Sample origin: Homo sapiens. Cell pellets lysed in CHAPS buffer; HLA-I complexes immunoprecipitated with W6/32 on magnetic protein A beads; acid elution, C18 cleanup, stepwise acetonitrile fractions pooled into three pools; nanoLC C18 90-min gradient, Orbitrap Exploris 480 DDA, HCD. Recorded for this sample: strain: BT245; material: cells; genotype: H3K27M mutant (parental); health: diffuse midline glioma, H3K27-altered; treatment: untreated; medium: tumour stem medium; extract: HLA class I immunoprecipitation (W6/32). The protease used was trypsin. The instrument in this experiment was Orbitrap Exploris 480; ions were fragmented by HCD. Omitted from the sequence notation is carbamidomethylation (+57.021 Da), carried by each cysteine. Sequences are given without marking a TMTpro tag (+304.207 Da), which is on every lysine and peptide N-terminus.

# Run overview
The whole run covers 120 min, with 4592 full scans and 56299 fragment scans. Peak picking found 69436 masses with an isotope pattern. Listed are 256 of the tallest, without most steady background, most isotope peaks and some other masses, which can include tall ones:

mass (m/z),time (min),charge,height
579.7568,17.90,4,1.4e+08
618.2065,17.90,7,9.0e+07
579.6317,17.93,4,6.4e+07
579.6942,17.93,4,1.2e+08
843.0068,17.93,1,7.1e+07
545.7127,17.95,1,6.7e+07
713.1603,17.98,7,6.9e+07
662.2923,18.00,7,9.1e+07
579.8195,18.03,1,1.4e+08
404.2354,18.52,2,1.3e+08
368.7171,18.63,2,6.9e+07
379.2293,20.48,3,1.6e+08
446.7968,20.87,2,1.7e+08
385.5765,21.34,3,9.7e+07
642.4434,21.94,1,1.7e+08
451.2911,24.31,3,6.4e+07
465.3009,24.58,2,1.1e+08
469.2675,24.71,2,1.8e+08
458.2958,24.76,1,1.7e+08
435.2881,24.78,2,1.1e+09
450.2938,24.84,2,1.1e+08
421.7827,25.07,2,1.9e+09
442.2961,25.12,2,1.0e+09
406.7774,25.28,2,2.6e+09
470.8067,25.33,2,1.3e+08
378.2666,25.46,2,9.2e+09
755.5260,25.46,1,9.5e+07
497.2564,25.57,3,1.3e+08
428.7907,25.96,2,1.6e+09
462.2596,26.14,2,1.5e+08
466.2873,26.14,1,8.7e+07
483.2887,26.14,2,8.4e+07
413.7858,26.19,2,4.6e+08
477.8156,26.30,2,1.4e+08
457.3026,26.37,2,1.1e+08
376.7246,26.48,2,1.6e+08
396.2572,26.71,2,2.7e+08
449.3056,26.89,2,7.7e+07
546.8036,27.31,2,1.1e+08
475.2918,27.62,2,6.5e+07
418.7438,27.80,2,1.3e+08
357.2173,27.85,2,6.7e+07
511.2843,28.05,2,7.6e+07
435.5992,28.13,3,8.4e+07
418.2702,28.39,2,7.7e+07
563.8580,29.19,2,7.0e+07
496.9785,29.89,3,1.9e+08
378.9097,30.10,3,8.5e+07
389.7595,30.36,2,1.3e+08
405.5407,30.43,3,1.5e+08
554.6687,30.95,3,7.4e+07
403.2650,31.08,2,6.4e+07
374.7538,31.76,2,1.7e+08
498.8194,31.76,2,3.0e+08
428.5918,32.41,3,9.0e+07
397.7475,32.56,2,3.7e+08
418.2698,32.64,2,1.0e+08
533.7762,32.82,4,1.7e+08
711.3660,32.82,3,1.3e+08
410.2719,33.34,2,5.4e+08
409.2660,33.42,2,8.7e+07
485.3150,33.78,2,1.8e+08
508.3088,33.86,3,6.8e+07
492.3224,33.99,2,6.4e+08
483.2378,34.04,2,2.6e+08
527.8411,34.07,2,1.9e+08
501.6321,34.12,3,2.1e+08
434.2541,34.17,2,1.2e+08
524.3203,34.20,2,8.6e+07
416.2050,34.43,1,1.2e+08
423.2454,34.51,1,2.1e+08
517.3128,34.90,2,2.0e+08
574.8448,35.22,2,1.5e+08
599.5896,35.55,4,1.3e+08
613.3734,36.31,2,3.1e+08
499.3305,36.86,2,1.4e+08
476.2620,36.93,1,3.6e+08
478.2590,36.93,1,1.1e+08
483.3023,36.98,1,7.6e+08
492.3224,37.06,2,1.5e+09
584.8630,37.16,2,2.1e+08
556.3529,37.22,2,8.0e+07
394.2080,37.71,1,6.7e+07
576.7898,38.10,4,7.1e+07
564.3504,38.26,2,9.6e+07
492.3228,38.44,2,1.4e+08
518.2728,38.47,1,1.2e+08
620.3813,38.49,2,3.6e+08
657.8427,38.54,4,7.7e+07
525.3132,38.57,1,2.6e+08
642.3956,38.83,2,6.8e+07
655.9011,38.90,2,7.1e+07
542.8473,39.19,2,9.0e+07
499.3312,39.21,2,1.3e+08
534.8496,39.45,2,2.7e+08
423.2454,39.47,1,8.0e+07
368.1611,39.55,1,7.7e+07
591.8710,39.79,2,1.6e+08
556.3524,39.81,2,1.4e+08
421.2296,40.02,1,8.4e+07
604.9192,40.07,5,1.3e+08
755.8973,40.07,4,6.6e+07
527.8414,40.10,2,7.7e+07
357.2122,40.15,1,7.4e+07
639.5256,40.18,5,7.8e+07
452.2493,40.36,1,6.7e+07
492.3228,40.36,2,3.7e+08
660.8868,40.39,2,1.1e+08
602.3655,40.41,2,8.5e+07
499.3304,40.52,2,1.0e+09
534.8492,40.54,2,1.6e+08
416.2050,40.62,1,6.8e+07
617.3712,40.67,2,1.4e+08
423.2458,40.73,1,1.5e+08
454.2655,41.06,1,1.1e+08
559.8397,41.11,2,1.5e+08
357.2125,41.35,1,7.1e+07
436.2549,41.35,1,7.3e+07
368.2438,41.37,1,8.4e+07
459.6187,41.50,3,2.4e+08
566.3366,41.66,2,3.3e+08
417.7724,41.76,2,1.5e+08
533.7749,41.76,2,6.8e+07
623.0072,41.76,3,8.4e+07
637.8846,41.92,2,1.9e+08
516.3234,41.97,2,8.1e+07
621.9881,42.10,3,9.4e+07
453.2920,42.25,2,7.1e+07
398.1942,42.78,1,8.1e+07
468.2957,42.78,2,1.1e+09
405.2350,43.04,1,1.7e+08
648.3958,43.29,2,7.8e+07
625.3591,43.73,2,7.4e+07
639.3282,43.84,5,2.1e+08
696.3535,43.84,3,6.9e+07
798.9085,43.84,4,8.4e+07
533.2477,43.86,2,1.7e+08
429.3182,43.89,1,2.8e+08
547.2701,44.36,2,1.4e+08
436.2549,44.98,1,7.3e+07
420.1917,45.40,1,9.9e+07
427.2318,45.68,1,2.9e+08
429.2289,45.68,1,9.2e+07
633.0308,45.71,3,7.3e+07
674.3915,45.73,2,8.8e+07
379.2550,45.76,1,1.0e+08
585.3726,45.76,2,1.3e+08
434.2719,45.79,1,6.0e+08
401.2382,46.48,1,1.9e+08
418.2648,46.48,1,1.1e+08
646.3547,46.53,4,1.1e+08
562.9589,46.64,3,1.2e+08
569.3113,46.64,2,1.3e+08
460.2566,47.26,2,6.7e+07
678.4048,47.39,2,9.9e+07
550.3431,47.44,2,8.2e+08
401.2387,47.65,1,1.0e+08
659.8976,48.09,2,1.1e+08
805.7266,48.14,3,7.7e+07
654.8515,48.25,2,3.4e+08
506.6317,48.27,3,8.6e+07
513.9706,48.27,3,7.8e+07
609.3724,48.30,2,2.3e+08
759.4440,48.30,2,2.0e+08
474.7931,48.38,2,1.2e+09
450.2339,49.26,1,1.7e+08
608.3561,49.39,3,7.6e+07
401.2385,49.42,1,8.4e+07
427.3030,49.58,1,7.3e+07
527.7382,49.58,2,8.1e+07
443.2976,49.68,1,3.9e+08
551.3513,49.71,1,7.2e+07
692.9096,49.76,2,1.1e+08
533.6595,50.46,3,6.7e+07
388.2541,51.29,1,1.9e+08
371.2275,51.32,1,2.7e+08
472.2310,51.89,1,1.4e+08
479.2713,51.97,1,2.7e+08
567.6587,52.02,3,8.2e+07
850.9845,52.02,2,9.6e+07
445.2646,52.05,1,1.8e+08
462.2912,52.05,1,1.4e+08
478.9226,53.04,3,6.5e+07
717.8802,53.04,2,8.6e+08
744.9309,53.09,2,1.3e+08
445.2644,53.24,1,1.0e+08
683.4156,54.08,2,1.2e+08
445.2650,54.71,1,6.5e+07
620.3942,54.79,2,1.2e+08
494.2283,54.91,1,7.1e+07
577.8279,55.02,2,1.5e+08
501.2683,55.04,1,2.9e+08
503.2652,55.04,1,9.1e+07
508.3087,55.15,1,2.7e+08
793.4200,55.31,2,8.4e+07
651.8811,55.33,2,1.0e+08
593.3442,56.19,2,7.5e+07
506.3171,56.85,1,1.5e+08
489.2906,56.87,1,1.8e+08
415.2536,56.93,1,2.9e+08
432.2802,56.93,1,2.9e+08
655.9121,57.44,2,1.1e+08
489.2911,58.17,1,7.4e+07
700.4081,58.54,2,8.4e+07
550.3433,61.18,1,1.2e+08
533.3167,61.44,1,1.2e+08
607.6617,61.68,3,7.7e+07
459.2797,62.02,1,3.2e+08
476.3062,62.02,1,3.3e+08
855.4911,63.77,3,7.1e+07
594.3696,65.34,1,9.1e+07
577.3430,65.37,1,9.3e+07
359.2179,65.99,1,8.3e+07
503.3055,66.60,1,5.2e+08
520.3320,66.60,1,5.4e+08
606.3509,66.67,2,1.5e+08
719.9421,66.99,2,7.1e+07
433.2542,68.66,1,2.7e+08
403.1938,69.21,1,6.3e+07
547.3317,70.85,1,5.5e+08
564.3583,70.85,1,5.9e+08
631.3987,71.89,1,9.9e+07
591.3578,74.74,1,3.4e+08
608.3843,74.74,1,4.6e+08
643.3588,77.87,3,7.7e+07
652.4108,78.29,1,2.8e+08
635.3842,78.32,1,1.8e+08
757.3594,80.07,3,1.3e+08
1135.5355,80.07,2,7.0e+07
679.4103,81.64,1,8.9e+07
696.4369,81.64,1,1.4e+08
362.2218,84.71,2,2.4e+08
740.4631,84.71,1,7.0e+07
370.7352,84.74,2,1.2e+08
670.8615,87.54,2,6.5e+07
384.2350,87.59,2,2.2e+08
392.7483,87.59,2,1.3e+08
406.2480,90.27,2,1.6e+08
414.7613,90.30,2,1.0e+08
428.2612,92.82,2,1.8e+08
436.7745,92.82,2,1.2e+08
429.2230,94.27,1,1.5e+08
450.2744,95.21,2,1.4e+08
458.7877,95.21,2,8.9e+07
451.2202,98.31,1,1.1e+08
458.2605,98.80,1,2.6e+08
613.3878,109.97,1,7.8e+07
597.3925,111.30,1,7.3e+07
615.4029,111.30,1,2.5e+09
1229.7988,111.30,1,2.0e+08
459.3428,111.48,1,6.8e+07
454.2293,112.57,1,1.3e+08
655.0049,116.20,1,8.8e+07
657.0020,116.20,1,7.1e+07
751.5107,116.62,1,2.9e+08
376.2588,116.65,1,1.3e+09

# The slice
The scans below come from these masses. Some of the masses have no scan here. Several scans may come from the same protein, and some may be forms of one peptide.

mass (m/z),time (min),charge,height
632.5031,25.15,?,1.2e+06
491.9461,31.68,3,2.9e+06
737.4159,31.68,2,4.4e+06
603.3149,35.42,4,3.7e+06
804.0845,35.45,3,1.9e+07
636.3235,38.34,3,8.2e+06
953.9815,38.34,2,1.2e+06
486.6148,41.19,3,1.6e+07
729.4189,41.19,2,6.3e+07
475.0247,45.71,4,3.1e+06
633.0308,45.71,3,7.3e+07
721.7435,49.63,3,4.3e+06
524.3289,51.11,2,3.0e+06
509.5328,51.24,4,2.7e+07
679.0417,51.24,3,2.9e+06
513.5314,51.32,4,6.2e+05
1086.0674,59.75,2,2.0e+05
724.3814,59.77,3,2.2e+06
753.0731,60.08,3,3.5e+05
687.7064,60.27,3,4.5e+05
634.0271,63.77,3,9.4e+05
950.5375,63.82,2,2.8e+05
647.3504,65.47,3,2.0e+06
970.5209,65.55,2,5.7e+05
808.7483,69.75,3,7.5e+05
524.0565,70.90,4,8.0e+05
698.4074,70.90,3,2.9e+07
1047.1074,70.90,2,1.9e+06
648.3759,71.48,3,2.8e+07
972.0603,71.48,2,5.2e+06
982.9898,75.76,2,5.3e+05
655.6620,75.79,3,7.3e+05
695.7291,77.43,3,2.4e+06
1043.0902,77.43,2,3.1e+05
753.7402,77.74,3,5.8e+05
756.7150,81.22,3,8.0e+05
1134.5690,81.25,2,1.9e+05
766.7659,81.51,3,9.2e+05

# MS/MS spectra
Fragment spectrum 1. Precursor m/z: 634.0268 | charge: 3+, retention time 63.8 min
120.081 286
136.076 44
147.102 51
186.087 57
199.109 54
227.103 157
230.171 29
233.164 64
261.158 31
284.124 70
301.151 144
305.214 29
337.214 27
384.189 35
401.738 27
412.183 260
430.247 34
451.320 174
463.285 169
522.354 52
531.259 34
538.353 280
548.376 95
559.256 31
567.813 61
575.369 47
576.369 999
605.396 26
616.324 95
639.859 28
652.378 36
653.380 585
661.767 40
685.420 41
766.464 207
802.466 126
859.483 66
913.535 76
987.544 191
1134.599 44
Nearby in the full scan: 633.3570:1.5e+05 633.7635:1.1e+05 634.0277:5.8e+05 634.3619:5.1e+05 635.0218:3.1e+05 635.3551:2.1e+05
Candidate peptides:
#1 SAIPEGQFIDSK [99%]
Source protein: Myosin-2 (MYH2, Q9UKX2) (or a close relative)
Peaks accounted for:
451.320 y1
538.353 y2
653.380 y3
766.464 y4
913.535 y5
463.285 b2
576.369 b3
802.466 b5
859.483 b6
987.544 b7
548.376 a3
186.087 int(GQ)
199.109 int(PE-CO)
227.103 int(PE)
233.164 int(FI-CO)
261.158 int(FI)
284.124 int(PEG)
412.183 int(PEGQ)
559.256 int(PEGQF)
120.081 imm(F)
305.214 tag ion

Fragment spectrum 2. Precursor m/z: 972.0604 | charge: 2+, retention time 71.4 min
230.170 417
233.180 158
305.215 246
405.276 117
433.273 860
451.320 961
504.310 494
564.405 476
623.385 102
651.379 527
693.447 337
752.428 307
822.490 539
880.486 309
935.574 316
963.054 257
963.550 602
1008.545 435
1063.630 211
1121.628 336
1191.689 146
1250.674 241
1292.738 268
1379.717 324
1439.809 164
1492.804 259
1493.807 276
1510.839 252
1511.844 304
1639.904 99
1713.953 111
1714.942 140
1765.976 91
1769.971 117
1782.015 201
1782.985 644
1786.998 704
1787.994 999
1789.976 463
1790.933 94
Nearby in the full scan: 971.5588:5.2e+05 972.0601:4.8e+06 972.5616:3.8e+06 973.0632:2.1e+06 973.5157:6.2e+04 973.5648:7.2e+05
Candidate peptides:
#1 QAFTQQIEELK [99%]
Source protein: Myosin-2 (MYH2, Q9UKX2) (or a close relative)
Peaks accounted for:
451.320 y1
564.405 y2
693.447 y3
822.490 y4
935.574 y5
1063.630 y6
1191.689 y7
1292.738 y8
1439.809 y9
1510.839 y10
433.273 b1
504.310 b2
651.379 b3
752.428 b4
880.486 b5
1008.545 b6
1121.628 b7
1250.674 b8
1379.717 b9
1492.804 b10
1493.807 y10-NH3
405.276 a1
623.385 a3
963.054 precursor-H2O^2
963.550 precursor-NH3^2
305.215 tag ion
1511.844 y10 13C

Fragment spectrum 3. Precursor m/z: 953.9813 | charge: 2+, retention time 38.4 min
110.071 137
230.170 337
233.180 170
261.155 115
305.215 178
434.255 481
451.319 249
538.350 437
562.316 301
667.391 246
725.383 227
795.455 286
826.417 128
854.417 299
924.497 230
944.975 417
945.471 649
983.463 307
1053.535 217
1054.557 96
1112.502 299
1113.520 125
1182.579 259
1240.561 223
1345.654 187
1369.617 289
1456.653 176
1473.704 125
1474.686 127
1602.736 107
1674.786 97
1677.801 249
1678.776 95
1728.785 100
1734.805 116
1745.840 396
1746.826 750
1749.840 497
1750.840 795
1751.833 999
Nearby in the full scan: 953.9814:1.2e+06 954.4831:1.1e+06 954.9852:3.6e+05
Candidate peptides:
#1 EQYEEEQESK [99%]
Source protein: Myosin-2 (MYH2, Q9UKX2)
Peaks accounted for:
451.319 y1
538.350 y2
667.391 y3
795.455 y4
924.497 y5
1053.535 y6
1182.579 y7
1345.654 y8
1473.704 y9
434.255 b1
562.316 b2
725.383 b3
854.417 b4
983.463 b5
1112.502 b6
1240.561 b7
1369.617 b8
1456.653 b9
826.417 a4
944.975 precursor-H2O^2
945.471 precursor-NH3^2
305.215 tag ion
1113.520 b6 13C
1474.686 y9 13C

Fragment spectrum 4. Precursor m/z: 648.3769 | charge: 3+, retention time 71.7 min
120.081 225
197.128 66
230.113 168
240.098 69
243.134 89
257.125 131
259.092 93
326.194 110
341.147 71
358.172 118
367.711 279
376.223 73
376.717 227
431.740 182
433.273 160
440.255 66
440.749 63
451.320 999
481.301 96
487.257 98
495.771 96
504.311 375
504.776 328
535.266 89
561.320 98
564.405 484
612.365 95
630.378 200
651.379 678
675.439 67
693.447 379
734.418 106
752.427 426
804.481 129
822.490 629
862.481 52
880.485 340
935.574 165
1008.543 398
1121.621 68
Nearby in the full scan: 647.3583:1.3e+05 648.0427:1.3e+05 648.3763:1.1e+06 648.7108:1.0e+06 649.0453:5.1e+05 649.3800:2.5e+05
Same neutral mass as scan 2, at another charge and at about the same time. Shared peaks include scan 2's b5, b6, b7, y1, y2, y3, y4 and y5.
Candidate peptides:
#1 QAFTQQIEELK [99%]
Source protein: Myosin-2 (MYH2, Q9UKX2) (or a close relative)
Peaks accounted for:
451.320 y1
564.405 y2
693.447 y3
822.490 y4
935.574 y5
433.273 b1
504.311 b2
651.379 b3
752.427 b4
880.485 b5
1008.543 b6
1121.621 b7
675.439 y3-H2O
804.481 y4-H2O
734.418 b4-H2O
862.481 b5-H2O
230.113 int(TQ)
243.134 int(IE)
257.125 int(QQ)
259.092 int(EE)
358.172 int(TQQ)
120.081 imm(F)

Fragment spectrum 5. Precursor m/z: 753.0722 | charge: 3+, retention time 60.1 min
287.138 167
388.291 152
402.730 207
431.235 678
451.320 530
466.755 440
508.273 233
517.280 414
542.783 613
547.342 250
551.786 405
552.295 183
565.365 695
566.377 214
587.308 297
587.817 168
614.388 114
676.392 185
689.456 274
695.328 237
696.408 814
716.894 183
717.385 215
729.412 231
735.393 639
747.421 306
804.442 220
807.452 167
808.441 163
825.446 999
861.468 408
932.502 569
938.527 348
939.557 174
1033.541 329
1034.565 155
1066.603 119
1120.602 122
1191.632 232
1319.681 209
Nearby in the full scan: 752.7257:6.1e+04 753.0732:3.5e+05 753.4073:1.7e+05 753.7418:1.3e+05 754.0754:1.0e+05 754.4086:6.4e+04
Candidate peptides:
#1 LEEAGGATSAQIEMNK [99%]
Source protein: Myosin-2 (MYH2, Q9UKX2) (or a close relative)
Peaks accounted for:
451.320 y1
565.365 y2
696.408 y3
825.446 y4
938.527 y5
1066.603 y6
547.342 b2
676.392 b3
747.421 b4
804.442 b5
861.468 b6
932.502 b7
1033.541 b8
1120.602 b9
1191.632 b10
1319.681 b11
807.452 y4-H2O
729.412 b4-H2O
287.138 int(SAQ)
566.377 y2 13C

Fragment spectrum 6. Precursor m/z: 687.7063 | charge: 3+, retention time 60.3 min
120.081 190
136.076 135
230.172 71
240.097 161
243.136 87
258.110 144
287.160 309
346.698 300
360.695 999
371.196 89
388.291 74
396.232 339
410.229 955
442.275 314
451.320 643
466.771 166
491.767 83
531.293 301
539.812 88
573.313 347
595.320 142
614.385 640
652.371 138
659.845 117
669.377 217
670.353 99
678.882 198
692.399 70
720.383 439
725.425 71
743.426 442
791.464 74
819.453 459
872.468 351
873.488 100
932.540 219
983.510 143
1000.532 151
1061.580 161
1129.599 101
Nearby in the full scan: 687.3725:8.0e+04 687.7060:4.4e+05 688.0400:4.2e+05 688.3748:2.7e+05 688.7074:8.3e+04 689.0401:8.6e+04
Candidate peptides:
#1 HMFVLEQEEYK [99%]
Source protein: Myosin-2 (MYH2, Q9UKX2) (or a close relative)
Peaks accounted for:
451.320 y1
614.385 y2
743.426 y3
872.468 y4
1000.532 y5
442.275 b1
573.313 b2
287.160 b2^2
720.383 b3
360.695 b3^2
819.453 b4
410.229 b4^2
932.540 b5
466.771 b5^2
1061.580 b6
531.293 b6^2
595.320 b7^2
659.845 b8^2
725.425 y3-H2O
983.510 y5-NH3
491.767 y5-H2O^2
791.464 a4
240.097 int(EQ-H2O)
243.136 int(LE)
258.110 int(EQ)
371.196 int(LEQ)
120.081 imm(F)
136.076 imm(Y)

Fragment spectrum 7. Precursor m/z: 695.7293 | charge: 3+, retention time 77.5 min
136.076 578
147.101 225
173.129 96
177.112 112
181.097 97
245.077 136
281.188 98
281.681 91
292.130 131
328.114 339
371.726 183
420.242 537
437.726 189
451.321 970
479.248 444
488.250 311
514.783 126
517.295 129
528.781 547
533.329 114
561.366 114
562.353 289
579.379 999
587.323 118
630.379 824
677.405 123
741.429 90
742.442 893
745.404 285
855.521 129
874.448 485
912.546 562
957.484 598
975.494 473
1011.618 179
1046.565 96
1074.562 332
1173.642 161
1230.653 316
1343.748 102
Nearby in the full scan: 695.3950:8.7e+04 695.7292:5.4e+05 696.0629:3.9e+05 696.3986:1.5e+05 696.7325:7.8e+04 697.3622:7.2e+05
Candidate peptides:
#1 DPLN(deam)ETVVGLYQK [99%]
Source protein: Myosin-2 (MYH2, Q9UKX2) (or a close relative)
Peaks accounted for:
451.321 y1
579.379 y2
742.442 y3
371.726 y3^2
855.521 y4
912.546 y5
1011.618 y6
420.242 b1
517.295 b2
630.379 b3
745.404 b4
874.448 b5
975.494 b6
1074.562 b7
1173.642 b8
1230.653 b9
1343.748 b10
561.366 y2-H2O
562.353 y2-NH3
281.681 y2-NH3^2
957.484 b6-H2O
1046.565 a7
245.077 int(N(deam)E)
292.130 int(YQ)
136.076 imm(Y)

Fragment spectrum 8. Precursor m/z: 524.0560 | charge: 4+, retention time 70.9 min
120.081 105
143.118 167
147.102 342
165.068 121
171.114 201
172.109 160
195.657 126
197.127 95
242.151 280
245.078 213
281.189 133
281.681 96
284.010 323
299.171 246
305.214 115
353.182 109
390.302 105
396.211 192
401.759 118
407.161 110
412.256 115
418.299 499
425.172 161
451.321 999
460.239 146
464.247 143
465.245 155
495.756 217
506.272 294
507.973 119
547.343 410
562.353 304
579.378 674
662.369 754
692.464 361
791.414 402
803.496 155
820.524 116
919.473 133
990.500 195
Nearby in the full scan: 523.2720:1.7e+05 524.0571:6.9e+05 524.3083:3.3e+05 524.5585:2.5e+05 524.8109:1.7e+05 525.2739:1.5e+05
Candidate peptides:
#1 IEDEQALGIQLQK [90%]
Source protein: Myosin-2 (MYH2, Q9UKX2)
Peaks accounted for:
451.321 y1
579.378 y2
692.464 y3
820.524 y4
418.299 b1
547.343 b2
662.369 b3
791.414 b4
919.473 b5
990.500 b6
562.353 y2-NH3
281.681 y2-NH3^2
803.496 y4-NH3
390.302 a1
143.118 int(LG-CO)
171.114 int(LG)
242.151 int(IQ)
245.078 int(ED)
299.171 int(GIQ)
412.256 int(LGIQ)
305.214 tag ion

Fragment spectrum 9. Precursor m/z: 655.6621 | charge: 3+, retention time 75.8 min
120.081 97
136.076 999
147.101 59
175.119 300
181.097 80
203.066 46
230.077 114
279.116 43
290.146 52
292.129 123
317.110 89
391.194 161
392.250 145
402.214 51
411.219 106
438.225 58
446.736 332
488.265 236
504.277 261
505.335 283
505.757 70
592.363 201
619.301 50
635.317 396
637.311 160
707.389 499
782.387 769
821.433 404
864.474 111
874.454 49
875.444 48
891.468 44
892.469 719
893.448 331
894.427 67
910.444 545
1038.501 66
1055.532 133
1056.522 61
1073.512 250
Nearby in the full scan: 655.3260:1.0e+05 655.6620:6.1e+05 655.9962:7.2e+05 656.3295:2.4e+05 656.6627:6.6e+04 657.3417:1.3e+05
Candidate peptides:
#1 SISDNAYQFMLTDR [99%]
Source protein: Myosin-2 (MYH2, Q9UKX2) (or a close relative)
Peaks accounted for:
175.119 y1
290.146 y2
391.194 y3
504.277 y4
635.317 y5
782.387 y6
910.444 y7
1073.512 y8
392.250 b1
505.335 b2
592.363 b3
707.389 b4
821.433 b5
892.469 b6
1055.532 b7
874.454 b6-H2O
875.444 b6-NH3
1038.501 b7-NH3
864.474 a6
203.066 int(SD)
230.077 int(DN)
279.116 int(FM)
292.129 int(YQ)
317.110 int(SDN)
120.081 imm(F)
136.076 imm(Y)
1056.522 b7 13C

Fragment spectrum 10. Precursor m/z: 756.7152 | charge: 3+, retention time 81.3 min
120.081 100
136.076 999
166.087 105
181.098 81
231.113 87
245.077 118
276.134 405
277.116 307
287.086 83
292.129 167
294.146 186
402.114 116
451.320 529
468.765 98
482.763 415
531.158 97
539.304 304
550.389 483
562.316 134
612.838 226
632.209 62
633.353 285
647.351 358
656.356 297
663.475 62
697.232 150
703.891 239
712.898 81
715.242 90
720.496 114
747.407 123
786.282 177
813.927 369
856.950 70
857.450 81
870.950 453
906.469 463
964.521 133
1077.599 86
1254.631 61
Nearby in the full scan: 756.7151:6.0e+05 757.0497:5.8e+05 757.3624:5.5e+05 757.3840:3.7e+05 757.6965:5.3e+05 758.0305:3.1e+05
Candidate peptides:
#1 QEAPPHIFSISDNAYQF [99%]
Source protein: Myosin-2 (MYH2, Q9UKX2) (or a close relative)
Peaks accounted for:
166.087 y1
294.146 y2
562.316 b2
633.353 b3
964.521 b6
482.763 b6^2
1077.599 b7
539.304 b7^2
612.838 b8^2
656.356 b9^2
712.898 b10^2
813.927 b12^2
870.950 b13^2
906.469 b14^2
276.134 y2-H2O
277.116 y2-NH3
647.351 b9-H2O^2
703.891 b10-H2O^2
747.407 b11-H2O^2
292.129 int(YQ)
120.081 imm(F)
136.076 imm(Y)

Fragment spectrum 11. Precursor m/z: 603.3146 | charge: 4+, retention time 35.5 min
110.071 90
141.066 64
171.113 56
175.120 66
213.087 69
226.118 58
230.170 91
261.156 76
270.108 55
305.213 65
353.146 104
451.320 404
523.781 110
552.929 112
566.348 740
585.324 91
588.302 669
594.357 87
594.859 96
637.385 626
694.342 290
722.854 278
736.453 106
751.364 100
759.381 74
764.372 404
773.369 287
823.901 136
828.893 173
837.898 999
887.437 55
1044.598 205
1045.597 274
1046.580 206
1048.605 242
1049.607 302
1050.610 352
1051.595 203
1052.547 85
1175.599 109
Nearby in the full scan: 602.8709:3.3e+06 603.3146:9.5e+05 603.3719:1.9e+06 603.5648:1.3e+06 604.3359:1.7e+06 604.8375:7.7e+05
Candidate peptides:
#1 QREEQAEPDGTEVADK [99%]
Source protein: Myosin-2 (MYH2, Q9UKX2) (or a close relative)
Peaks accounted for:
451.320 y1
566.348 y2
637.385 y3
736.453 y4
523.781 b6^2
1175.599 b7
588.302 b7^2
694.342 b9^2
722.854 b10^2
837.898 b12^2
887.437 b13^2
764.372 b11-H2O^2
828.893 b12-H2O^2
171.113 int(VA)
213.087 int(PD)
270.108 int(PDG)
305.213 tag ion

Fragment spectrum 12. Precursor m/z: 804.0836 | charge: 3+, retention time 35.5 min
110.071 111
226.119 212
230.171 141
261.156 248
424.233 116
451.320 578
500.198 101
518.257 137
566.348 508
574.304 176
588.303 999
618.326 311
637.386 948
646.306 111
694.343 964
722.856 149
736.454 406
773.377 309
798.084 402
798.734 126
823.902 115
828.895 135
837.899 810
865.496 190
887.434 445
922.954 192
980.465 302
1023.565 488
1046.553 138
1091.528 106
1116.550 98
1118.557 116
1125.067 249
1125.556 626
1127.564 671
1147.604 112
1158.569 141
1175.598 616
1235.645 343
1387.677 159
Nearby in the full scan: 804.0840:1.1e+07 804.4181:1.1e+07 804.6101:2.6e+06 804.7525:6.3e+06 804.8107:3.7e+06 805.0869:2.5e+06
The same neutral mass as scan 11, in a different charge state and at about the same time. Shared peaks include that scan's b9^2, b10^2, b12^2, b13^2, y1, y2, y3 and y4.
Candidate peptides:
#1 QREEQAEPDGTEVADK [98%]
Source protein: Myosin-2 (MYH2, Q9UKX2) (or a close relative)
Peaks accounted for:
451.320 y1
566.348 y2
637.386 y3
736.454 y4
865.496 y5
1023.565 y7
1235.645 y9
618.326 y9^2
424.233 b4^2
1046.553 b6
1175.598 b7
588.303 b7^2
1387.677 b9
694.343 b9^2
722.856 b10^2
773.377 b11^2
837.899 b12^2
887.434 b13^2
922.954 b14^2
980.465 b15^2
1158.569 b7-NH3
828.895 b12-H2O^2
1147.604 a7
798.084 precursor-H2O^3
500.198 int(PDGTE)

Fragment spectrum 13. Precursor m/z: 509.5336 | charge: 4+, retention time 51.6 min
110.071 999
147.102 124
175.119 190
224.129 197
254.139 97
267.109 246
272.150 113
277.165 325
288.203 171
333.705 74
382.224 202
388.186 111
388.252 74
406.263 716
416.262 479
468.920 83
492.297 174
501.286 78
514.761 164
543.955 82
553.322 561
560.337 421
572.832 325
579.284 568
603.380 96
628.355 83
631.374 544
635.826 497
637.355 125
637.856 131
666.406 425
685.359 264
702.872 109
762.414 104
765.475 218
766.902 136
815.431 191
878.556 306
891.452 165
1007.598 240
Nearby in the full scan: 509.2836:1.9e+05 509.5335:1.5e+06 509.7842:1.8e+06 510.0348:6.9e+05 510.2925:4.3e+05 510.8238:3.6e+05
Candidate peptides:
#1 TPGAMEHELVLHQLR [99%]
Source protein: Myosin-2 (MYH2, Q9UKX2) (or a close relative)
Peaks accounted for:
175.119 y1
288.203 y2
416.262 y3
553.322 y4
277.165 y4^2
666.406 y5
333.705 y5^2
765.475 y6
878.556 y7
1007.598 y8
572.832 y9^2
382.224 y9^3
637.355 y10^2
702.872 y11^2
468.920 y11^3
766.902 y13^2
815.431 y14^2
543.955 y14^3
406.263 b1
560.337 b3
631.374 b4
762.414 b5
891.452 b6
514.761 b7^2
579.284 b8^2
635.826 b9^2
685.359 b10^2
628.355 y10-H2O^2
603.380 a4
267.109 int(EH)
492.297 int(LHQL)
110.071 imm(H)
637.856 y10^2 13C

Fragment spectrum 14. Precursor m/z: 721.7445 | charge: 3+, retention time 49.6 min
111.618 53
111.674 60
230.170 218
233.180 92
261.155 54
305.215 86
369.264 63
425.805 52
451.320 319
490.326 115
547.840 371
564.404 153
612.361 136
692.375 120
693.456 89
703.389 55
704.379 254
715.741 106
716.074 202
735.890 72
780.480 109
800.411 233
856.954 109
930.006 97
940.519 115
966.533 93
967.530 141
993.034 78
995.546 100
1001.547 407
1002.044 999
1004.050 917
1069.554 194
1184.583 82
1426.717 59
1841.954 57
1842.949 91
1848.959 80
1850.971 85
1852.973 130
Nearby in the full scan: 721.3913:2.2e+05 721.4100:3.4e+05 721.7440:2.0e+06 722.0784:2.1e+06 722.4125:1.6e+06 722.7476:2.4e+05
Candidate peptides:
#1 KLEDECSELK [99%]
Source protein: Myosin-2 (MYH2, Q9UKX2) (or a close relative)
Peaks accounted for:
451.320 y1
564.404 y2
693.456 y3
780.480 y4
940.519 y5
1069.554 y6
1184.583 y7
1426.717 y9
369.264 b1^2
425.805 b2^2
490.326 b3^2
547.840 b4^2
612.361 b5^2
692.375 b6^2
735.890 b7^2
800.411 b8^2
856.954 b9^2
715.741 precursor-H2O^3
716.074 precursor-NH3^3
305.215 tag ion

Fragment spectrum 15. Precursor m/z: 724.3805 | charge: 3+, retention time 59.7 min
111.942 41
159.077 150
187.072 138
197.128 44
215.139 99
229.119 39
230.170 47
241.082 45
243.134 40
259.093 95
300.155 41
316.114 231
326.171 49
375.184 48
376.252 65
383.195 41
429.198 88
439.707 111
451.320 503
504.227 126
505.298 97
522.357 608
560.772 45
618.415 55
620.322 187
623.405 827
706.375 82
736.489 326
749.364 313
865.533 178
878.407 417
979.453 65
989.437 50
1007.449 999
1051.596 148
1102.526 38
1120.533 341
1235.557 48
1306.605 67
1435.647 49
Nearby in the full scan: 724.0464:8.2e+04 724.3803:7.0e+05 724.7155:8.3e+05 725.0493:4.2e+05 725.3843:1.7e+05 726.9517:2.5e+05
Candidate peptides:
#1 AEDEEEIN(deam)AELTAK [98%]
Source protein: Myosin-2 (MYH2, Q9UKX2) (or a close relative)
Peaks accounted for:
451.320 y1
522.357 y2
623.405 y3
736.489 y4
865.533 y5
1051.596 y7
376.252 b1
505.298 b2
620.322 b3
749.364 b4
878.407 b5
1007.449 b6
1120.533 b7
1235.557 b8
1306.605 b9
1435.647 b10
989.437 b6-H2O
1102.526 b7-H2O
979.453 a6
159.077 int(N(deam)A-CO)
187.072 int(N(deam)A)
197.128 int(LT-H2O)
215.139 int(LT)
229.119 int(IN(deam))
241.082 int(EE-H2O)
243.134 int(EI)
259.093 int(EE)
300.155 int(IN(deam)A)
316.114 int(N(deam)AE)
429.198 int(EIN(deam)A)

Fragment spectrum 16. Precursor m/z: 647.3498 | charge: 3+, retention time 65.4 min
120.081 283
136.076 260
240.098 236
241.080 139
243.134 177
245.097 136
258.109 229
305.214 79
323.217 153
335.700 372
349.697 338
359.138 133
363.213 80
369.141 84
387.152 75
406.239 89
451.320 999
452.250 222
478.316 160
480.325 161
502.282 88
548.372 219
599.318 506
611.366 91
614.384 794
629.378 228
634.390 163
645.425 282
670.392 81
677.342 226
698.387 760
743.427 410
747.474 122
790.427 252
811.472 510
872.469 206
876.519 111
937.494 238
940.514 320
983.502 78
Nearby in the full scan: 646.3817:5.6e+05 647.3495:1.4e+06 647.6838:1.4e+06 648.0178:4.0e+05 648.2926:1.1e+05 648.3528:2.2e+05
Compared with scan 6, this peptide measures about 121.07 Da lighter. Shared peaks include that scan's y1, y2, y3 and y4. Moved by the same mass: that scan's b2 to 452.250 (b1 here), b3 to 599.318 (b2 here), b4 to 698.387 (b3 here), b5 to 811.472 (b4 here), b6 to 940.514 (b5 here).
Candidate peptides:
#1 M(ox)FVLEQEEYK [99%]
Source protein: Myosin-2 (MYH2, Q9UKX2) (or a close relative)
Peaks accounted for:
451.320 y1
614.384 y2
743.427 y3
872.469 y4
452.250 b1
599.318 b2
698.387 b3
811.472 b4
940.514 b5
363.213 y3-H2O^2
983.502 y5-NH3
634.390 b3-CH4SO
747.474 b4-CH4SO
876.519 b5-CH4SO
670.392 a3
240.098 int(EQ-H2O)
243.134 int(LE)
258.109 int(EQ)
369.141 int(EQE-H2O)
387.152 int(EQE)
120.081 imm(F)
136.076 imm(Y)
305.214 tag ion

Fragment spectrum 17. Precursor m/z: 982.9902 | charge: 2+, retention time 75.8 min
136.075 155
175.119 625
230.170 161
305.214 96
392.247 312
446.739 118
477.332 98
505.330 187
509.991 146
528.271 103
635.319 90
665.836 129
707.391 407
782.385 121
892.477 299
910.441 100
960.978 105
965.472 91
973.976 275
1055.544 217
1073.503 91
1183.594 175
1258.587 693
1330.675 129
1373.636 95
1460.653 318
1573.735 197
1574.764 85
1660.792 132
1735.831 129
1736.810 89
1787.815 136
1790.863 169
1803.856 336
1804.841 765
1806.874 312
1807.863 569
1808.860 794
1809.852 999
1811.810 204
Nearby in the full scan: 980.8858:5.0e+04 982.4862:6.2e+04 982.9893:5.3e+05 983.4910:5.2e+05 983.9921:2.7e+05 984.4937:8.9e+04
Same neutral mass as scan 9, in a different charge state and at about the same time. Recurring here: that scan's b4, b6, b7, y1, y5, y6, y7 and y8.
Candidate peptides:
#1 SISDNAYQFMLTDR [99%]
Source protein: Myosin-2 (MYH2, Q9UKX2) (or a close relative)
Peaks accounted for:
175.119 y1
635.319 y5
782.385 y6
910.441 y7
1073.503 y8
1258.587 y10
1373.636 y11
1460.653 y12
1573.735 y13
392.247 b1
505.330 b2
707.391 b4
892.477 b6
1055.544 b7
1183.594 b8
1330.675 b9
1574.764 b11
1790.863 b13
477.332 a2
973.976 precursor-H2O^2
136.075 imm(Y)
305.214 tag ion

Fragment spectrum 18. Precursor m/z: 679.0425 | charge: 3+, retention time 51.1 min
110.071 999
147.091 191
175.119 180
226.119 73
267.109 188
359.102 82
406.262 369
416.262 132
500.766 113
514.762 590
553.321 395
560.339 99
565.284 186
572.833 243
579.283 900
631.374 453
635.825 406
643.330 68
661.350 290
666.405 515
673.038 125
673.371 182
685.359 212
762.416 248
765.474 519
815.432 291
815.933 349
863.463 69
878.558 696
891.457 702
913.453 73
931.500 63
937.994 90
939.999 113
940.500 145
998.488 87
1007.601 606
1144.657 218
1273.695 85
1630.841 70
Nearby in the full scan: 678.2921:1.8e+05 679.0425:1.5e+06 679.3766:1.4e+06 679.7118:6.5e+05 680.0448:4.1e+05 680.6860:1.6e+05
Same neutral mass as scan 13, at another charge and at about the same time. Shared peaks include that scan's y3, y4, y5, y6, y7, y8, y9^2 and y14^2.
Candidate peptides:
#1 TPGAMEHELVLHQLR [99%]
Source protein: Myosin-2 (MYH2, Q9UKX2) (or a close relative)
Peaks accounted for:
175.119 y1
416.262 y3
553.321 y4
666.405 y5
765.474 y6
878.558 y7
1007.601 y8
1144.657 y9
572.833 y9^2
1273.695 y10
815.432 y14^2
406.262 b1
560.339 b3
631.374 b4
762.416 b5
891.457 b6
514.762 b7^2
579.283 b8^2
635.825 b9^2
685.359 b10^2
863.463 a6
673.038 precursor-H2O^3
673.371 precursor-NH3^3
226.119 int(PGA)
267.109 int(EH)
110.071 imm(H)
815.933 y14^2 13C

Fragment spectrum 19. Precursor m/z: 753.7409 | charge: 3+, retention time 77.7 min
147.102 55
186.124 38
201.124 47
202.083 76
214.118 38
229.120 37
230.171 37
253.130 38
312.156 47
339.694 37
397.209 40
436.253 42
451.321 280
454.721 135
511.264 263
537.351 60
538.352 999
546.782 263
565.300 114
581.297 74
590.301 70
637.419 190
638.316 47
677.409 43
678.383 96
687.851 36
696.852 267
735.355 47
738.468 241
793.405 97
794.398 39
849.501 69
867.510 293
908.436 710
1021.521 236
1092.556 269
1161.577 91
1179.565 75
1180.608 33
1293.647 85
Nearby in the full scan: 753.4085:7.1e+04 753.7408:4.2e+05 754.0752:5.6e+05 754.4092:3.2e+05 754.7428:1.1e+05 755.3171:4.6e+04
Candidate peptides:
#1 MEIDDLASNVETVSK [99%]
Source protein: Myosin-2 (MYH2, Q9UKX2)
Peaks accounted for:
451.321 y1
538.352 y2
637.419 y3
738.468 y4
867.510 y5
436.253 b1
565.300 b2
678.383 b3
793.405 b4
908.436 b5
1021.521 b6
1092.556 b7
849.501 y5-H2O
1161.577 b8-H2O
186.124 int(NV-CO)
201.124 int(TV)
202.083 int(SN)
214.118 int(NV)
229.120 int(ID)
794.398 b4 13C

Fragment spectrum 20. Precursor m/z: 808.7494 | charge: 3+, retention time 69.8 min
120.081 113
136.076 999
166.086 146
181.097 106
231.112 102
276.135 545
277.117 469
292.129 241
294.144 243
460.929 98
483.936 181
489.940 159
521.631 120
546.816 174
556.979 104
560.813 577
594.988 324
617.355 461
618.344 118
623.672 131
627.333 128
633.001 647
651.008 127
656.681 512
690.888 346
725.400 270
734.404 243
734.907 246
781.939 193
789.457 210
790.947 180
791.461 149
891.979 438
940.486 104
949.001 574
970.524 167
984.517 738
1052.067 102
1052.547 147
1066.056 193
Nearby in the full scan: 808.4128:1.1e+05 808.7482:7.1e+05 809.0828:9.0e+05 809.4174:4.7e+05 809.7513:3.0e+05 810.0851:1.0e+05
Relative to scan 10, the neutral mass is about 156.10 Da heavier. Recurring here: that scan's y1 and y2. Moved by the same mass, divided by the ion's charge: that scan's b3 to 789.457 (b4 here), b6^2 to 560.813 (b7^2 here), b7^2 to 617.355 (b8^2 here), b8^2 to 690.888 (b9^2 here), b9^2 to 734.404 (b10^2 here).
Candidate peptides:
#1 RQEAPPHIFSISDNAYQF [99%]
Source protein: Myosin-2 (MYH2, Q9UKX2) (or a close relative)
Peaks accounted for:
166.086 y1
294.144 y2
789.457 b4
560.813 b7^2
617.355 b8^2
690.888 b9^2
734.404 b10^2
790.947 b11^2
891.979 b13^2
949.001 b14^2
984.517 b15^2
1066.056 b16^2
276.135 y2-H2O
277.117 y2-NH3
725.400 b10-H2O^2
781.939 b11-H2O^2
940.486 b14-NH3^2
292.129 int(YQ)
120.081 imm(F)
136.076 imm(Y)
734.907 b10^2 13C
791.461 b11^2 13C

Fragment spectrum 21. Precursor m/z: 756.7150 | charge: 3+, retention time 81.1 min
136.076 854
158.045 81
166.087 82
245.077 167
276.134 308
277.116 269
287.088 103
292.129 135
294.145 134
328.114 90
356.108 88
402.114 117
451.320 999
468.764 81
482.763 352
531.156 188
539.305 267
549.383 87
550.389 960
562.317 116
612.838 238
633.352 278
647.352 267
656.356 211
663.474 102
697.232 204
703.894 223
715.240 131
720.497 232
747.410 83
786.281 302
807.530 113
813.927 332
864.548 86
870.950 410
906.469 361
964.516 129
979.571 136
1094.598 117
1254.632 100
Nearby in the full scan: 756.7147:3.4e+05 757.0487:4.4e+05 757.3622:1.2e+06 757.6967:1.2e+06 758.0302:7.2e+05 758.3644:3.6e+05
Same precursor as scan 10 and at about the same time. The peaks in common include that scan's b7^2, b8^2, b9^2, b12^2, b13^2, b14^2, y1 and y2.
Candidate peptides:
#1 QEAPPHIFSISDNAYQF [99%]
Source protein: Myosin-2 (MYH2, Q9UKX2) (or a close relative)
Peaks accounted for:
166.087 y1
294.145 y2
562.317 b2
633.352 b3
964.516 b6
482.763 b6^2
539.305 b7^2
612.838 b8^2
656.356 b9^2
813.927 b12^2
870.950 b13^2
906.469 b14^2
276.134 y2-H2O
277.116 y2-NH3
647.352 b9-H2O^2
703.894 b10-H2O^2
747.410 b11-H2O^2
292.129 int(YQ)
136.076 imm(Y)

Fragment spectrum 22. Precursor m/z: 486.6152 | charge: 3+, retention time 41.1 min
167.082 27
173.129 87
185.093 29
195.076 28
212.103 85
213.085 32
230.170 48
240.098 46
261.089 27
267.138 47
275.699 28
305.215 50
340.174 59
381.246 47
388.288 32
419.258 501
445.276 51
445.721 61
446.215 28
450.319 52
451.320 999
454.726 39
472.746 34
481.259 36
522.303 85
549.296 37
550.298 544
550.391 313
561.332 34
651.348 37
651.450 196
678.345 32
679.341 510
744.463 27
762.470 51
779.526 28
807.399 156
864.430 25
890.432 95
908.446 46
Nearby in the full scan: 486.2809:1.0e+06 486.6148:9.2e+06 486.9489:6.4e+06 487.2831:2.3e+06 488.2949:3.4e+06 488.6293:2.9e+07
Candidate peptides:
#1 NMEQTVK [99%]
Source protein: Myosin-2 (MYH2, Q9UKX2) (or a close relative)
Peaks accounted for:
451.320 y1
550.391 y2
275.699 y2^2
419.258 b1
550.298 b2
679.341 b3
807.399 b4
908.446 b5
762.470 y4-NH3
381.246 y4-H2O^2
890.432 b5-H2O
522.303 a2
651.348 a3
261.089 int(ME)
305.215 tag ion

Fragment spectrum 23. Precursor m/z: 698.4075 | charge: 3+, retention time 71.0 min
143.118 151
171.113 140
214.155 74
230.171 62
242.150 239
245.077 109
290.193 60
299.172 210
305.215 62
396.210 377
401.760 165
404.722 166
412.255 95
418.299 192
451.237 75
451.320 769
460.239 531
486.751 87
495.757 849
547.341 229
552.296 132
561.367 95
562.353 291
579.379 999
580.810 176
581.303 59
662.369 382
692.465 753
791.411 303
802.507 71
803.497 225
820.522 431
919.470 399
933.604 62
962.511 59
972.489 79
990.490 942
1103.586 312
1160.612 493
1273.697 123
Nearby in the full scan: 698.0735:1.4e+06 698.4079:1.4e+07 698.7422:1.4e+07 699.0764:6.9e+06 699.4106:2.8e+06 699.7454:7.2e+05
Same neutral mass as scan 8, in a different charge state and at about the same time. The peaks in common include that scan's b2, b3, b4, b5, y1, y2, y3 and y4.
Candidate peptides:
#1 IEDEQALGIQLQK [99%]
Source protein: Myosin-2 (MYH2, Q9UKX2)
Peaks accounted for:
451.320 y1
579.379 y2
290.193 y2^2
692.465 y3
820.522 y4
933.604 y5
418.299 b1
547.341 b2
662.369 b3
791.411 b4
919.470 b5
1103.586 b7
1160.612 b8
1273.697 b9
561.367 y2-H2O
562.353 y2-NH3
802.507 y4-H2O
803.497 y4-NH3
972.489 b6-H2O
143.118 int(LG-CO)
171.113 int(LG)
214.155 int(IQ-CO)
242.150 int(IQ)
245.077 int(ED)
299.172 int(GIQ)
412.255 int(LGIQ)
305.215 tag ion

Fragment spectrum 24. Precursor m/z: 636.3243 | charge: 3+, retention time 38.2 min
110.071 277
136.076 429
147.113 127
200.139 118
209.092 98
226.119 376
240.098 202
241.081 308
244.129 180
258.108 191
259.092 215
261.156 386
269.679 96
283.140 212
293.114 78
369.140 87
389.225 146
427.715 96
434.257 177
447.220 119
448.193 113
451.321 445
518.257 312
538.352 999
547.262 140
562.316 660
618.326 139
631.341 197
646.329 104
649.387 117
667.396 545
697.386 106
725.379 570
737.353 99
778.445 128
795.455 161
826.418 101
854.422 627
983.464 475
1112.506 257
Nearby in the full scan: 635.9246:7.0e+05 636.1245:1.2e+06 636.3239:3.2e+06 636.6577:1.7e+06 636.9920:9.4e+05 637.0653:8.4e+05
The same neutral mass as scan 3, at another charge and at about the same time. Shared peaks include scan 3's b3, b4, b5, b6, y1, y2, y3 and y4.
Candidate peptides:
#1 EQYEEEQESK [99%]
Source protein: Myosin-2 (MYH2, Q9UKX2)
Peaks accounted for:
451.321 y1
538.352 y2
269.679 y2^2
667.396 y3
795.455 y4
737.353 y9^2
434.257 b1
562.316 b2
725.379 b3
854.422 b4
983.464 b5
1112.506 b6
649.387 y3-H2O
389.225 y4-H2O^2
697.386 a3
826.418 a4
240.098 int(EQ-H2O)
241.081 int(EE-H2O)
258.108 int(EQ)
259.092 int(EE)
293.114 int(YE)
136.076 imm(Y)

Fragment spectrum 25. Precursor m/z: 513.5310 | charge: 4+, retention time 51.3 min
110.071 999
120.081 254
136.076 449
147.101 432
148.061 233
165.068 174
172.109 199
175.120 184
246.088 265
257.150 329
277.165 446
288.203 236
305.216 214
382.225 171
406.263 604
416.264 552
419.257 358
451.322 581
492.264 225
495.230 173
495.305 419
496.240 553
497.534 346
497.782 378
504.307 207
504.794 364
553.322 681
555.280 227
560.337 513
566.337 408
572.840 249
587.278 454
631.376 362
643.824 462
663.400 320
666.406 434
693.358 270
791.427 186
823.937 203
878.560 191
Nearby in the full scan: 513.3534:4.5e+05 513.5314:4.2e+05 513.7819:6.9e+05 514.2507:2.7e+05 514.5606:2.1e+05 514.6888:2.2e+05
Against scan 18, this peptide measures about 15.99 Da heavier. Recurring here: that scan's b3, b4, y1, y3, y4, y5, y7 and y9^2. Moved by the same mass, divided by the ion's charge: scan 18's b8^2 to 587.278, b9^2 to 643.824, b10^2 to 693.358.
Candidate peptides:
#1 TPGAM(ox)EHELVLHQLR [99%]
Source protein: Myosin-2 (MYH2, Q9UKX2) (or a close relative)
Peaks accounted for:
175.120 y1
288.203 y2
416.264 y3
553.322 y4
277.165 y4^2
666.406 y5
878.560 y7
504.307 y8^2
572.840 y9^2
382.225 y9^3
406.263 b1
560.337 b3
631.376 b4
587.278 b8^2
643.824 b9^2
693.358 b10^2
497.534 precursor-CH4SO^4
110.071 imm(H)
305.216 tag ion
497.782 precursor-CH4SO^4 13C

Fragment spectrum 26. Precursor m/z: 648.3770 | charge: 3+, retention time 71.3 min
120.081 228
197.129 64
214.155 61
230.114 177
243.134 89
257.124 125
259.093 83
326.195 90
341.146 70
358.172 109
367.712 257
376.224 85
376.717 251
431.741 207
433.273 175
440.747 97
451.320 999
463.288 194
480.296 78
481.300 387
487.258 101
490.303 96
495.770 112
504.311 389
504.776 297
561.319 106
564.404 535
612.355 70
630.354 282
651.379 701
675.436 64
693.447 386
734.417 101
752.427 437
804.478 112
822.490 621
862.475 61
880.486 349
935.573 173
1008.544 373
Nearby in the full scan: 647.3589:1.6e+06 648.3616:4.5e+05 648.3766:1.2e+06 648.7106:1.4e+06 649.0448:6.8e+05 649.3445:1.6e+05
Same precursor as scan 4 and at about the same time. The peaks in common include scan 4's b4, b5, b6, y1, y2, y3, y4 and y5.
Candidate peptides:
#1 QAFTQQIEELK [99%]
Source protein: Myosin-2 (MYH2, Q9UKX2) (or a close relative)
Peaks accounted for:
451.320 y1
564.404 y2
693.447 y3
822.490 y4
935.573 y5
433.273 b1
504.311 b2
651.379 b3
752.427 b4
880.486 b5
1008.544 b6
675.436 y3-H2O
804.478 y4-H2O
734.417 b4-H2O
862.475 b5-H2O
230.114 int(TQ)
243.134 int(IE)
257.124 int(QQ)
259.093 int(EE)
358.172 int(TQQ)
120.081 imm(F)

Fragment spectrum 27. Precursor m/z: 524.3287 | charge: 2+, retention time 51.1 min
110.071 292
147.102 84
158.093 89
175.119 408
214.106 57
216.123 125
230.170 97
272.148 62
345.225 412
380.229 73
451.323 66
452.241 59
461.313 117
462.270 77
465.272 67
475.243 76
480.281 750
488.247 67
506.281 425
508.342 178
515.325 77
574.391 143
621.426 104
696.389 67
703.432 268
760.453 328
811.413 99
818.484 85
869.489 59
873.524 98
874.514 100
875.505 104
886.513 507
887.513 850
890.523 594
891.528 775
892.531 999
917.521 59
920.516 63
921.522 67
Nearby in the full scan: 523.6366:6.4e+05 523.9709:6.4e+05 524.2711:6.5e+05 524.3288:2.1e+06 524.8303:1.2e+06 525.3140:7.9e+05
Candidate peptides:
#1 GVLEGIR [98%]
Source protein: Myosin-2 (MYH2, Q9UKX2) (or a close relative)
Peaks accounted for:
175.119 y1
345.225 y3
574.391 b3
703.432 b4
760.453 b5
158.093 y1-NH3
515.325 precursor-H2O^2

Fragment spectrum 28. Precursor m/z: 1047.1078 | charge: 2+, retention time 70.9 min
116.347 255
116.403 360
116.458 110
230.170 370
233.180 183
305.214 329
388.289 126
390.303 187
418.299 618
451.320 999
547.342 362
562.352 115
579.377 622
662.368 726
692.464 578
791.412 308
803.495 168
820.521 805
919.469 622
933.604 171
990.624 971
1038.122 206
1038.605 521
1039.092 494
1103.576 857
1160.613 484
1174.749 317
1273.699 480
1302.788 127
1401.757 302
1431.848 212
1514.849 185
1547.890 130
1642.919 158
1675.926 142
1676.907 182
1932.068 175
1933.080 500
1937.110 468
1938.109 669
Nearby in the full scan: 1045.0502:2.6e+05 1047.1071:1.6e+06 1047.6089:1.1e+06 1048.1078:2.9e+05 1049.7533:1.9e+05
Same neutral mass as scan 23, at another charge and at about the same time. The peaks in common include scan 23's b5, b8, b9, y1, y2, y3, y4 and y5.
Candidate peptides:
#1 IEDEQALGIQLQK [99%]
Source protein: Myosin-2 (MYH2, Q9UKX2)
Peaks accounted for:
451.320 y1
579.377 y2
692.464 y3
820.521 y4
933.604 y5
990.624 y6
1174.749 y8
1431.848 y10
1675.926 y12
418.299 b1
547.342 b2
662.368 b3
791.412 b4
919.469 b5
1160.613 b8
1273.699 b9
1401.757 b10
1514.849 b11
562.352 y2-NH3
803.495 y4-NH3
390.303 a1
1038.605 precursor-NH3^2
305.214 tag ion
1039.092 precursor-NH3^2 13C
1676.907 y12 13C

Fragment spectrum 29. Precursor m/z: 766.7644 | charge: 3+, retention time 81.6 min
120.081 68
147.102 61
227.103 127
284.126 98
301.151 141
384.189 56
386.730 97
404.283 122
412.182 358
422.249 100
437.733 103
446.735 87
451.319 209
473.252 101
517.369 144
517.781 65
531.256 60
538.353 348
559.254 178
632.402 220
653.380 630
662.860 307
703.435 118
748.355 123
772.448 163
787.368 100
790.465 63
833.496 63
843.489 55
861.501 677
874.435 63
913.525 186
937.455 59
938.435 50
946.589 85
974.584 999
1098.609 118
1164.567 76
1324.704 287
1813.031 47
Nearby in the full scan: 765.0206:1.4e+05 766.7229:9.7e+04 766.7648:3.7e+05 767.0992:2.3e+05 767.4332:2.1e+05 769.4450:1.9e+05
Relative to scan 1, this peptide measures about 398.21 Da heavier. Recurring here: that scan's y1, y2, y3 and y5. Shifted by that mass: that scan's b2 to 861.501 (b6 here), b3 to 974.584 (b7 here).
Candidate peptides:
#1 VLN(deam)ASAIPEGQFIDSK [99%]
Source protein: Myosin-2 (MYH2, Q9UKX2) (or a close relative)
Peaks accounted for:
451.319 y1
538.353 y2
653.380 y3
913.525 y5
1098.609 y7
1324.704 y9
662.860 y9^2
404.283 b1
517.369 b2
632.402 b3
703.435 b4
790.465 b5
861.501 b6
974.584 b7
772.448 b5-H2O
843.489 b6-H2O
833.496 a6
946.589 a7
227.103 int(PE)
284.126 int(PEG)
412.182 int(PEGQ)
559.254 int(PEGQF)
120.081 imm(F)

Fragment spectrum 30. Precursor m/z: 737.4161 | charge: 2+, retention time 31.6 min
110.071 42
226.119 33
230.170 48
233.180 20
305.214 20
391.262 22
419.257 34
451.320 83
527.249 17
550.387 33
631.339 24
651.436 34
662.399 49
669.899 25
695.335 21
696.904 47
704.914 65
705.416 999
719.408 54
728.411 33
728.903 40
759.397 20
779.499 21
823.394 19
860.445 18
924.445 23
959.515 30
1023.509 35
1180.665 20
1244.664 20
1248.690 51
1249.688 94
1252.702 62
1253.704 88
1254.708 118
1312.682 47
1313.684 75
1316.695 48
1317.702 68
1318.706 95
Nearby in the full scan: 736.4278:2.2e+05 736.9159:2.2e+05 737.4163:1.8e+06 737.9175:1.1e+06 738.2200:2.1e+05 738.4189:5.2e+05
Compared with scan 22, the neutral mass is about 15.99 Da heavier. The peaks in common include scan 22's b1, y1 and y2. Shifted by that mass: that scan's b3 to 695.335, b4 to 823.394, b5 to 924.445.
Candidate peptides:
#1 NM(ox)EQTVK [90%]
Source protein: Myosin-2 (MYH2, Q9UKX2) (or a close relative)
Peaks accounted for:
451.320 y1
550.387 y2
651.436 y3
779.499 y4
419.257 b1
695.335 b3
823.394 b4
924.445 b5
1023.509 b6
631.339 b3-CH4SO
759.397 b4-CH4SO
860.445 b5-CH4SO
959.515 b6-CH4SO
391.262 a1
705.416 precursor-CH4SO^2
728.411 precursor-H2O^2
728.903 precursor-NH3^2
305.214 tag ion

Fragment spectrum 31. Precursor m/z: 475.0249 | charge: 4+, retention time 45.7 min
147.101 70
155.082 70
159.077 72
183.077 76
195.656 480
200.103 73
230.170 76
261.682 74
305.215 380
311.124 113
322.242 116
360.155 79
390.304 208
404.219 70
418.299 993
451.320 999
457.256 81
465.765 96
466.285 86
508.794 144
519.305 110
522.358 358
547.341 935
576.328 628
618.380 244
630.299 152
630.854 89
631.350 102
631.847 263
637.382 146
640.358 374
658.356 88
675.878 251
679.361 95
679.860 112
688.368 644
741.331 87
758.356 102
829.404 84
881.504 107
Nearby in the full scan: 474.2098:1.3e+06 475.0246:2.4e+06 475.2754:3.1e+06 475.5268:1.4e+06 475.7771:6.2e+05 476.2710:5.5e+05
Candidate peptides:
#1 IEAQNRPFDAK [99%]
Source protein: Myosin-2 (MYH2, Q9UKX2)
Peaks accounted for:
451.320 y1
522.358 y2
261.682 y2^2
637.382 y3
881.504 y5
519.305 y6^2
576.328 y7^2
640.358 y8^2
675.878 y9^2
418.299 b1
547.341 b2
618.380 b3
508.794 b6^2
630.854 b8^2
688.368 b9^2
631.350 y8-H2O^2
631.847 y8-NH3^2
679.361 b9-H2O^2
679.860 b9-NH3^2
390.304 a1
200.103 int(AQ)
360.155 int(PFD)
305.215 tag ion

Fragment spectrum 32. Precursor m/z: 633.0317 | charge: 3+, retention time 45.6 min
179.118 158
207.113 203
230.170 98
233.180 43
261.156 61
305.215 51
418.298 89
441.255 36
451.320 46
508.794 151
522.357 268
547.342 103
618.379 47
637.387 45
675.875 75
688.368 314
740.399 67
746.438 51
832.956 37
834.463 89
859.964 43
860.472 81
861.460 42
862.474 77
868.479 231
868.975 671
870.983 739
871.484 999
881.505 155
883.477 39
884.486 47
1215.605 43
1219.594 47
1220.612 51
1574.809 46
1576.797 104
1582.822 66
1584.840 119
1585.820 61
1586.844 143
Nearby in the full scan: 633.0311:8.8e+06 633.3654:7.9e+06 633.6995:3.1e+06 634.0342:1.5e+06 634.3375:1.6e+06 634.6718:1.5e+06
The same neutral mass as scan 31, in a different charge state and at about the same time. The peaks in common include scan 31's b3, b6^2, b9^2, y1, y2, y3, y5 and y9^2.
Candidate peptides:
#1 IEAQNRPFDAK [99%]
Source protein: Myosin-2 (MYH2, Q9UKX2)
Peaks accounted for:
451.320 y1
522.357 y2
637.387 y3
881.505 y5
441.255 y5^2
675.875 y9^2
740.399 y10^2
418.298 b1
547.342 b2
618.379 b3
746.438 b4
860.472 b5
508.794 b6^2
688.368 b9^2
305.215 tag ion

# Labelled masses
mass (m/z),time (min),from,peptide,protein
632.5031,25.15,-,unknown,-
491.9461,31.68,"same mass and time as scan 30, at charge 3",NM(ox)EQTVK,MYH2 (or a close relative)
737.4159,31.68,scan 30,NM(ox)EQTVK,MYH2 (or a close relative)
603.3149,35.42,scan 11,QREEQAEPDGTEVADK,MYH2 (or a close relative)
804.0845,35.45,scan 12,QREEQAEPDGTEVADK,MYH2 (or a close relative)
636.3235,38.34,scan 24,EQYEEEQESK,MYH2
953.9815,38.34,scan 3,EQYEEEQESK,MYH2
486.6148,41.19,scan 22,NMEQTVK,MYH2 (or a close relative)
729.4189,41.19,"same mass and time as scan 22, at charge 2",NMEQTVK,MYH2 (or a close relative)
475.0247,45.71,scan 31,IEAQNRPFDAK,MYH2
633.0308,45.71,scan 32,IEAQNRPFDAK,MYH2
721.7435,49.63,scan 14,KLEDECSELK,MYH2 (or a close relative)
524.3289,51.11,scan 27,GVLEGIR,MYH2 (or a close relative)
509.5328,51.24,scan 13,TPGAMEHELVLHQLR,MYH2 (or a close relative)
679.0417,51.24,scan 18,TPGAMEHELVLHQLR,MYH2 (or a close relative)
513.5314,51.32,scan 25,TPGAM(ox)EHELVLHQLR,MYH2 (or a close relative)
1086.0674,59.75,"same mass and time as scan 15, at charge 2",AEDEEEIN(deam)AELTAK,MYH2 (or a close relative)
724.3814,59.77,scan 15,AEDEEEIN(deam)AELTAK,MYH2 (or a close relative)
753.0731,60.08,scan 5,LEEAGGATSAQIEMNK,MYH2 (or a close relative)
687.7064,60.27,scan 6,HMFVLEQEEYK,MYH2 (or a close relative)
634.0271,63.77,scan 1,SAIPEGQFIDSK,MYH2 (or a close relative)
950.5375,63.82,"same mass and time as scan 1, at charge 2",SAIPEGQFIDSK,MYH2 (or a close relative)
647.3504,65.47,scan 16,M(ox)FVLEQEEYK,MYH2 (or a close relative)
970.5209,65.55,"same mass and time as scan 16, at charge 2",M(ox)FVLEQEEYK,MYH2 (or a close relative)
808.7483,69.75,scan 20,RQEAPPHIFSISDNAYQF,MYH2 (or a close relative)
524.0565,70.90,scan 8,IEDEQALGIQLQK,MYH2
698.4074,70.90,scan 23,IEDEQALGIQLQK,MYH2
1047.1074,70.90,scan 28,IEDEQALGIQLQK,MYH2
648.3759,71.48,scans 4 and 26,QAFTQQIEELK,MYH2 (or a close relative)
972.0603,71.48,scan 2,QAFTQQIEELK,MYH2 (or a close relative)
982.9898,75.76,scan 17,SISDNAYQFMLTDR,MYH2 (or a close relative)
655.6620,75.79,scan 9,SISDNAYQFMLTDR,MYH2 (or a close relative)
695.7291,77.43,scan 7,DPLN(deam)ETVVGLYQK,MYH2 (or a close relative)
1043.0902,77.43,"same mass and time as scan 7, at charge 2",DPLN(deam)ETVVGLYQK,MYH2 (or a close relative)
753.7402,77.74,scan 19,MEIDDLASNVETVSK,MYH2
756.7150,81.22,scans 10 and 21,QEAPPHIFSISDNAYQF,MYH2 (or a close relative)
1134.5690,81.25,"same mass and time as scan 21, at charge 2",QEAPPHIFSISDNAYQF,MYH2 (or a close relative)
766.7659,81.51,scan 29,VLN(deam)ASAIPEGQFIDSK,MYH2 (or a close relative)

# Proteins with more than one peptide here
- Scans 1, 2, 3, 4, 5, 6, 7, 8, 9, 10, 11, 12, 13, 14, 15, 16, 17, 18, 19, 20, 21, 22, 23, 24, 25, 26, 27, 28, 29, 30, 31 and 32: 20 peptides of Myosin-2 (MYH2, Q9UKX2). These scans cover residues 25-35, 148-170, 371-386, 495-505, 602-614, 686-700, 703-709, 730-745, 932-945, 948-957, 1100-1112, 1156-1171, 1232-1246, 1312-1322, 1351-1360 and 1791-1797 of its 1941 residues. 16 of the peptides could also come from a close relative.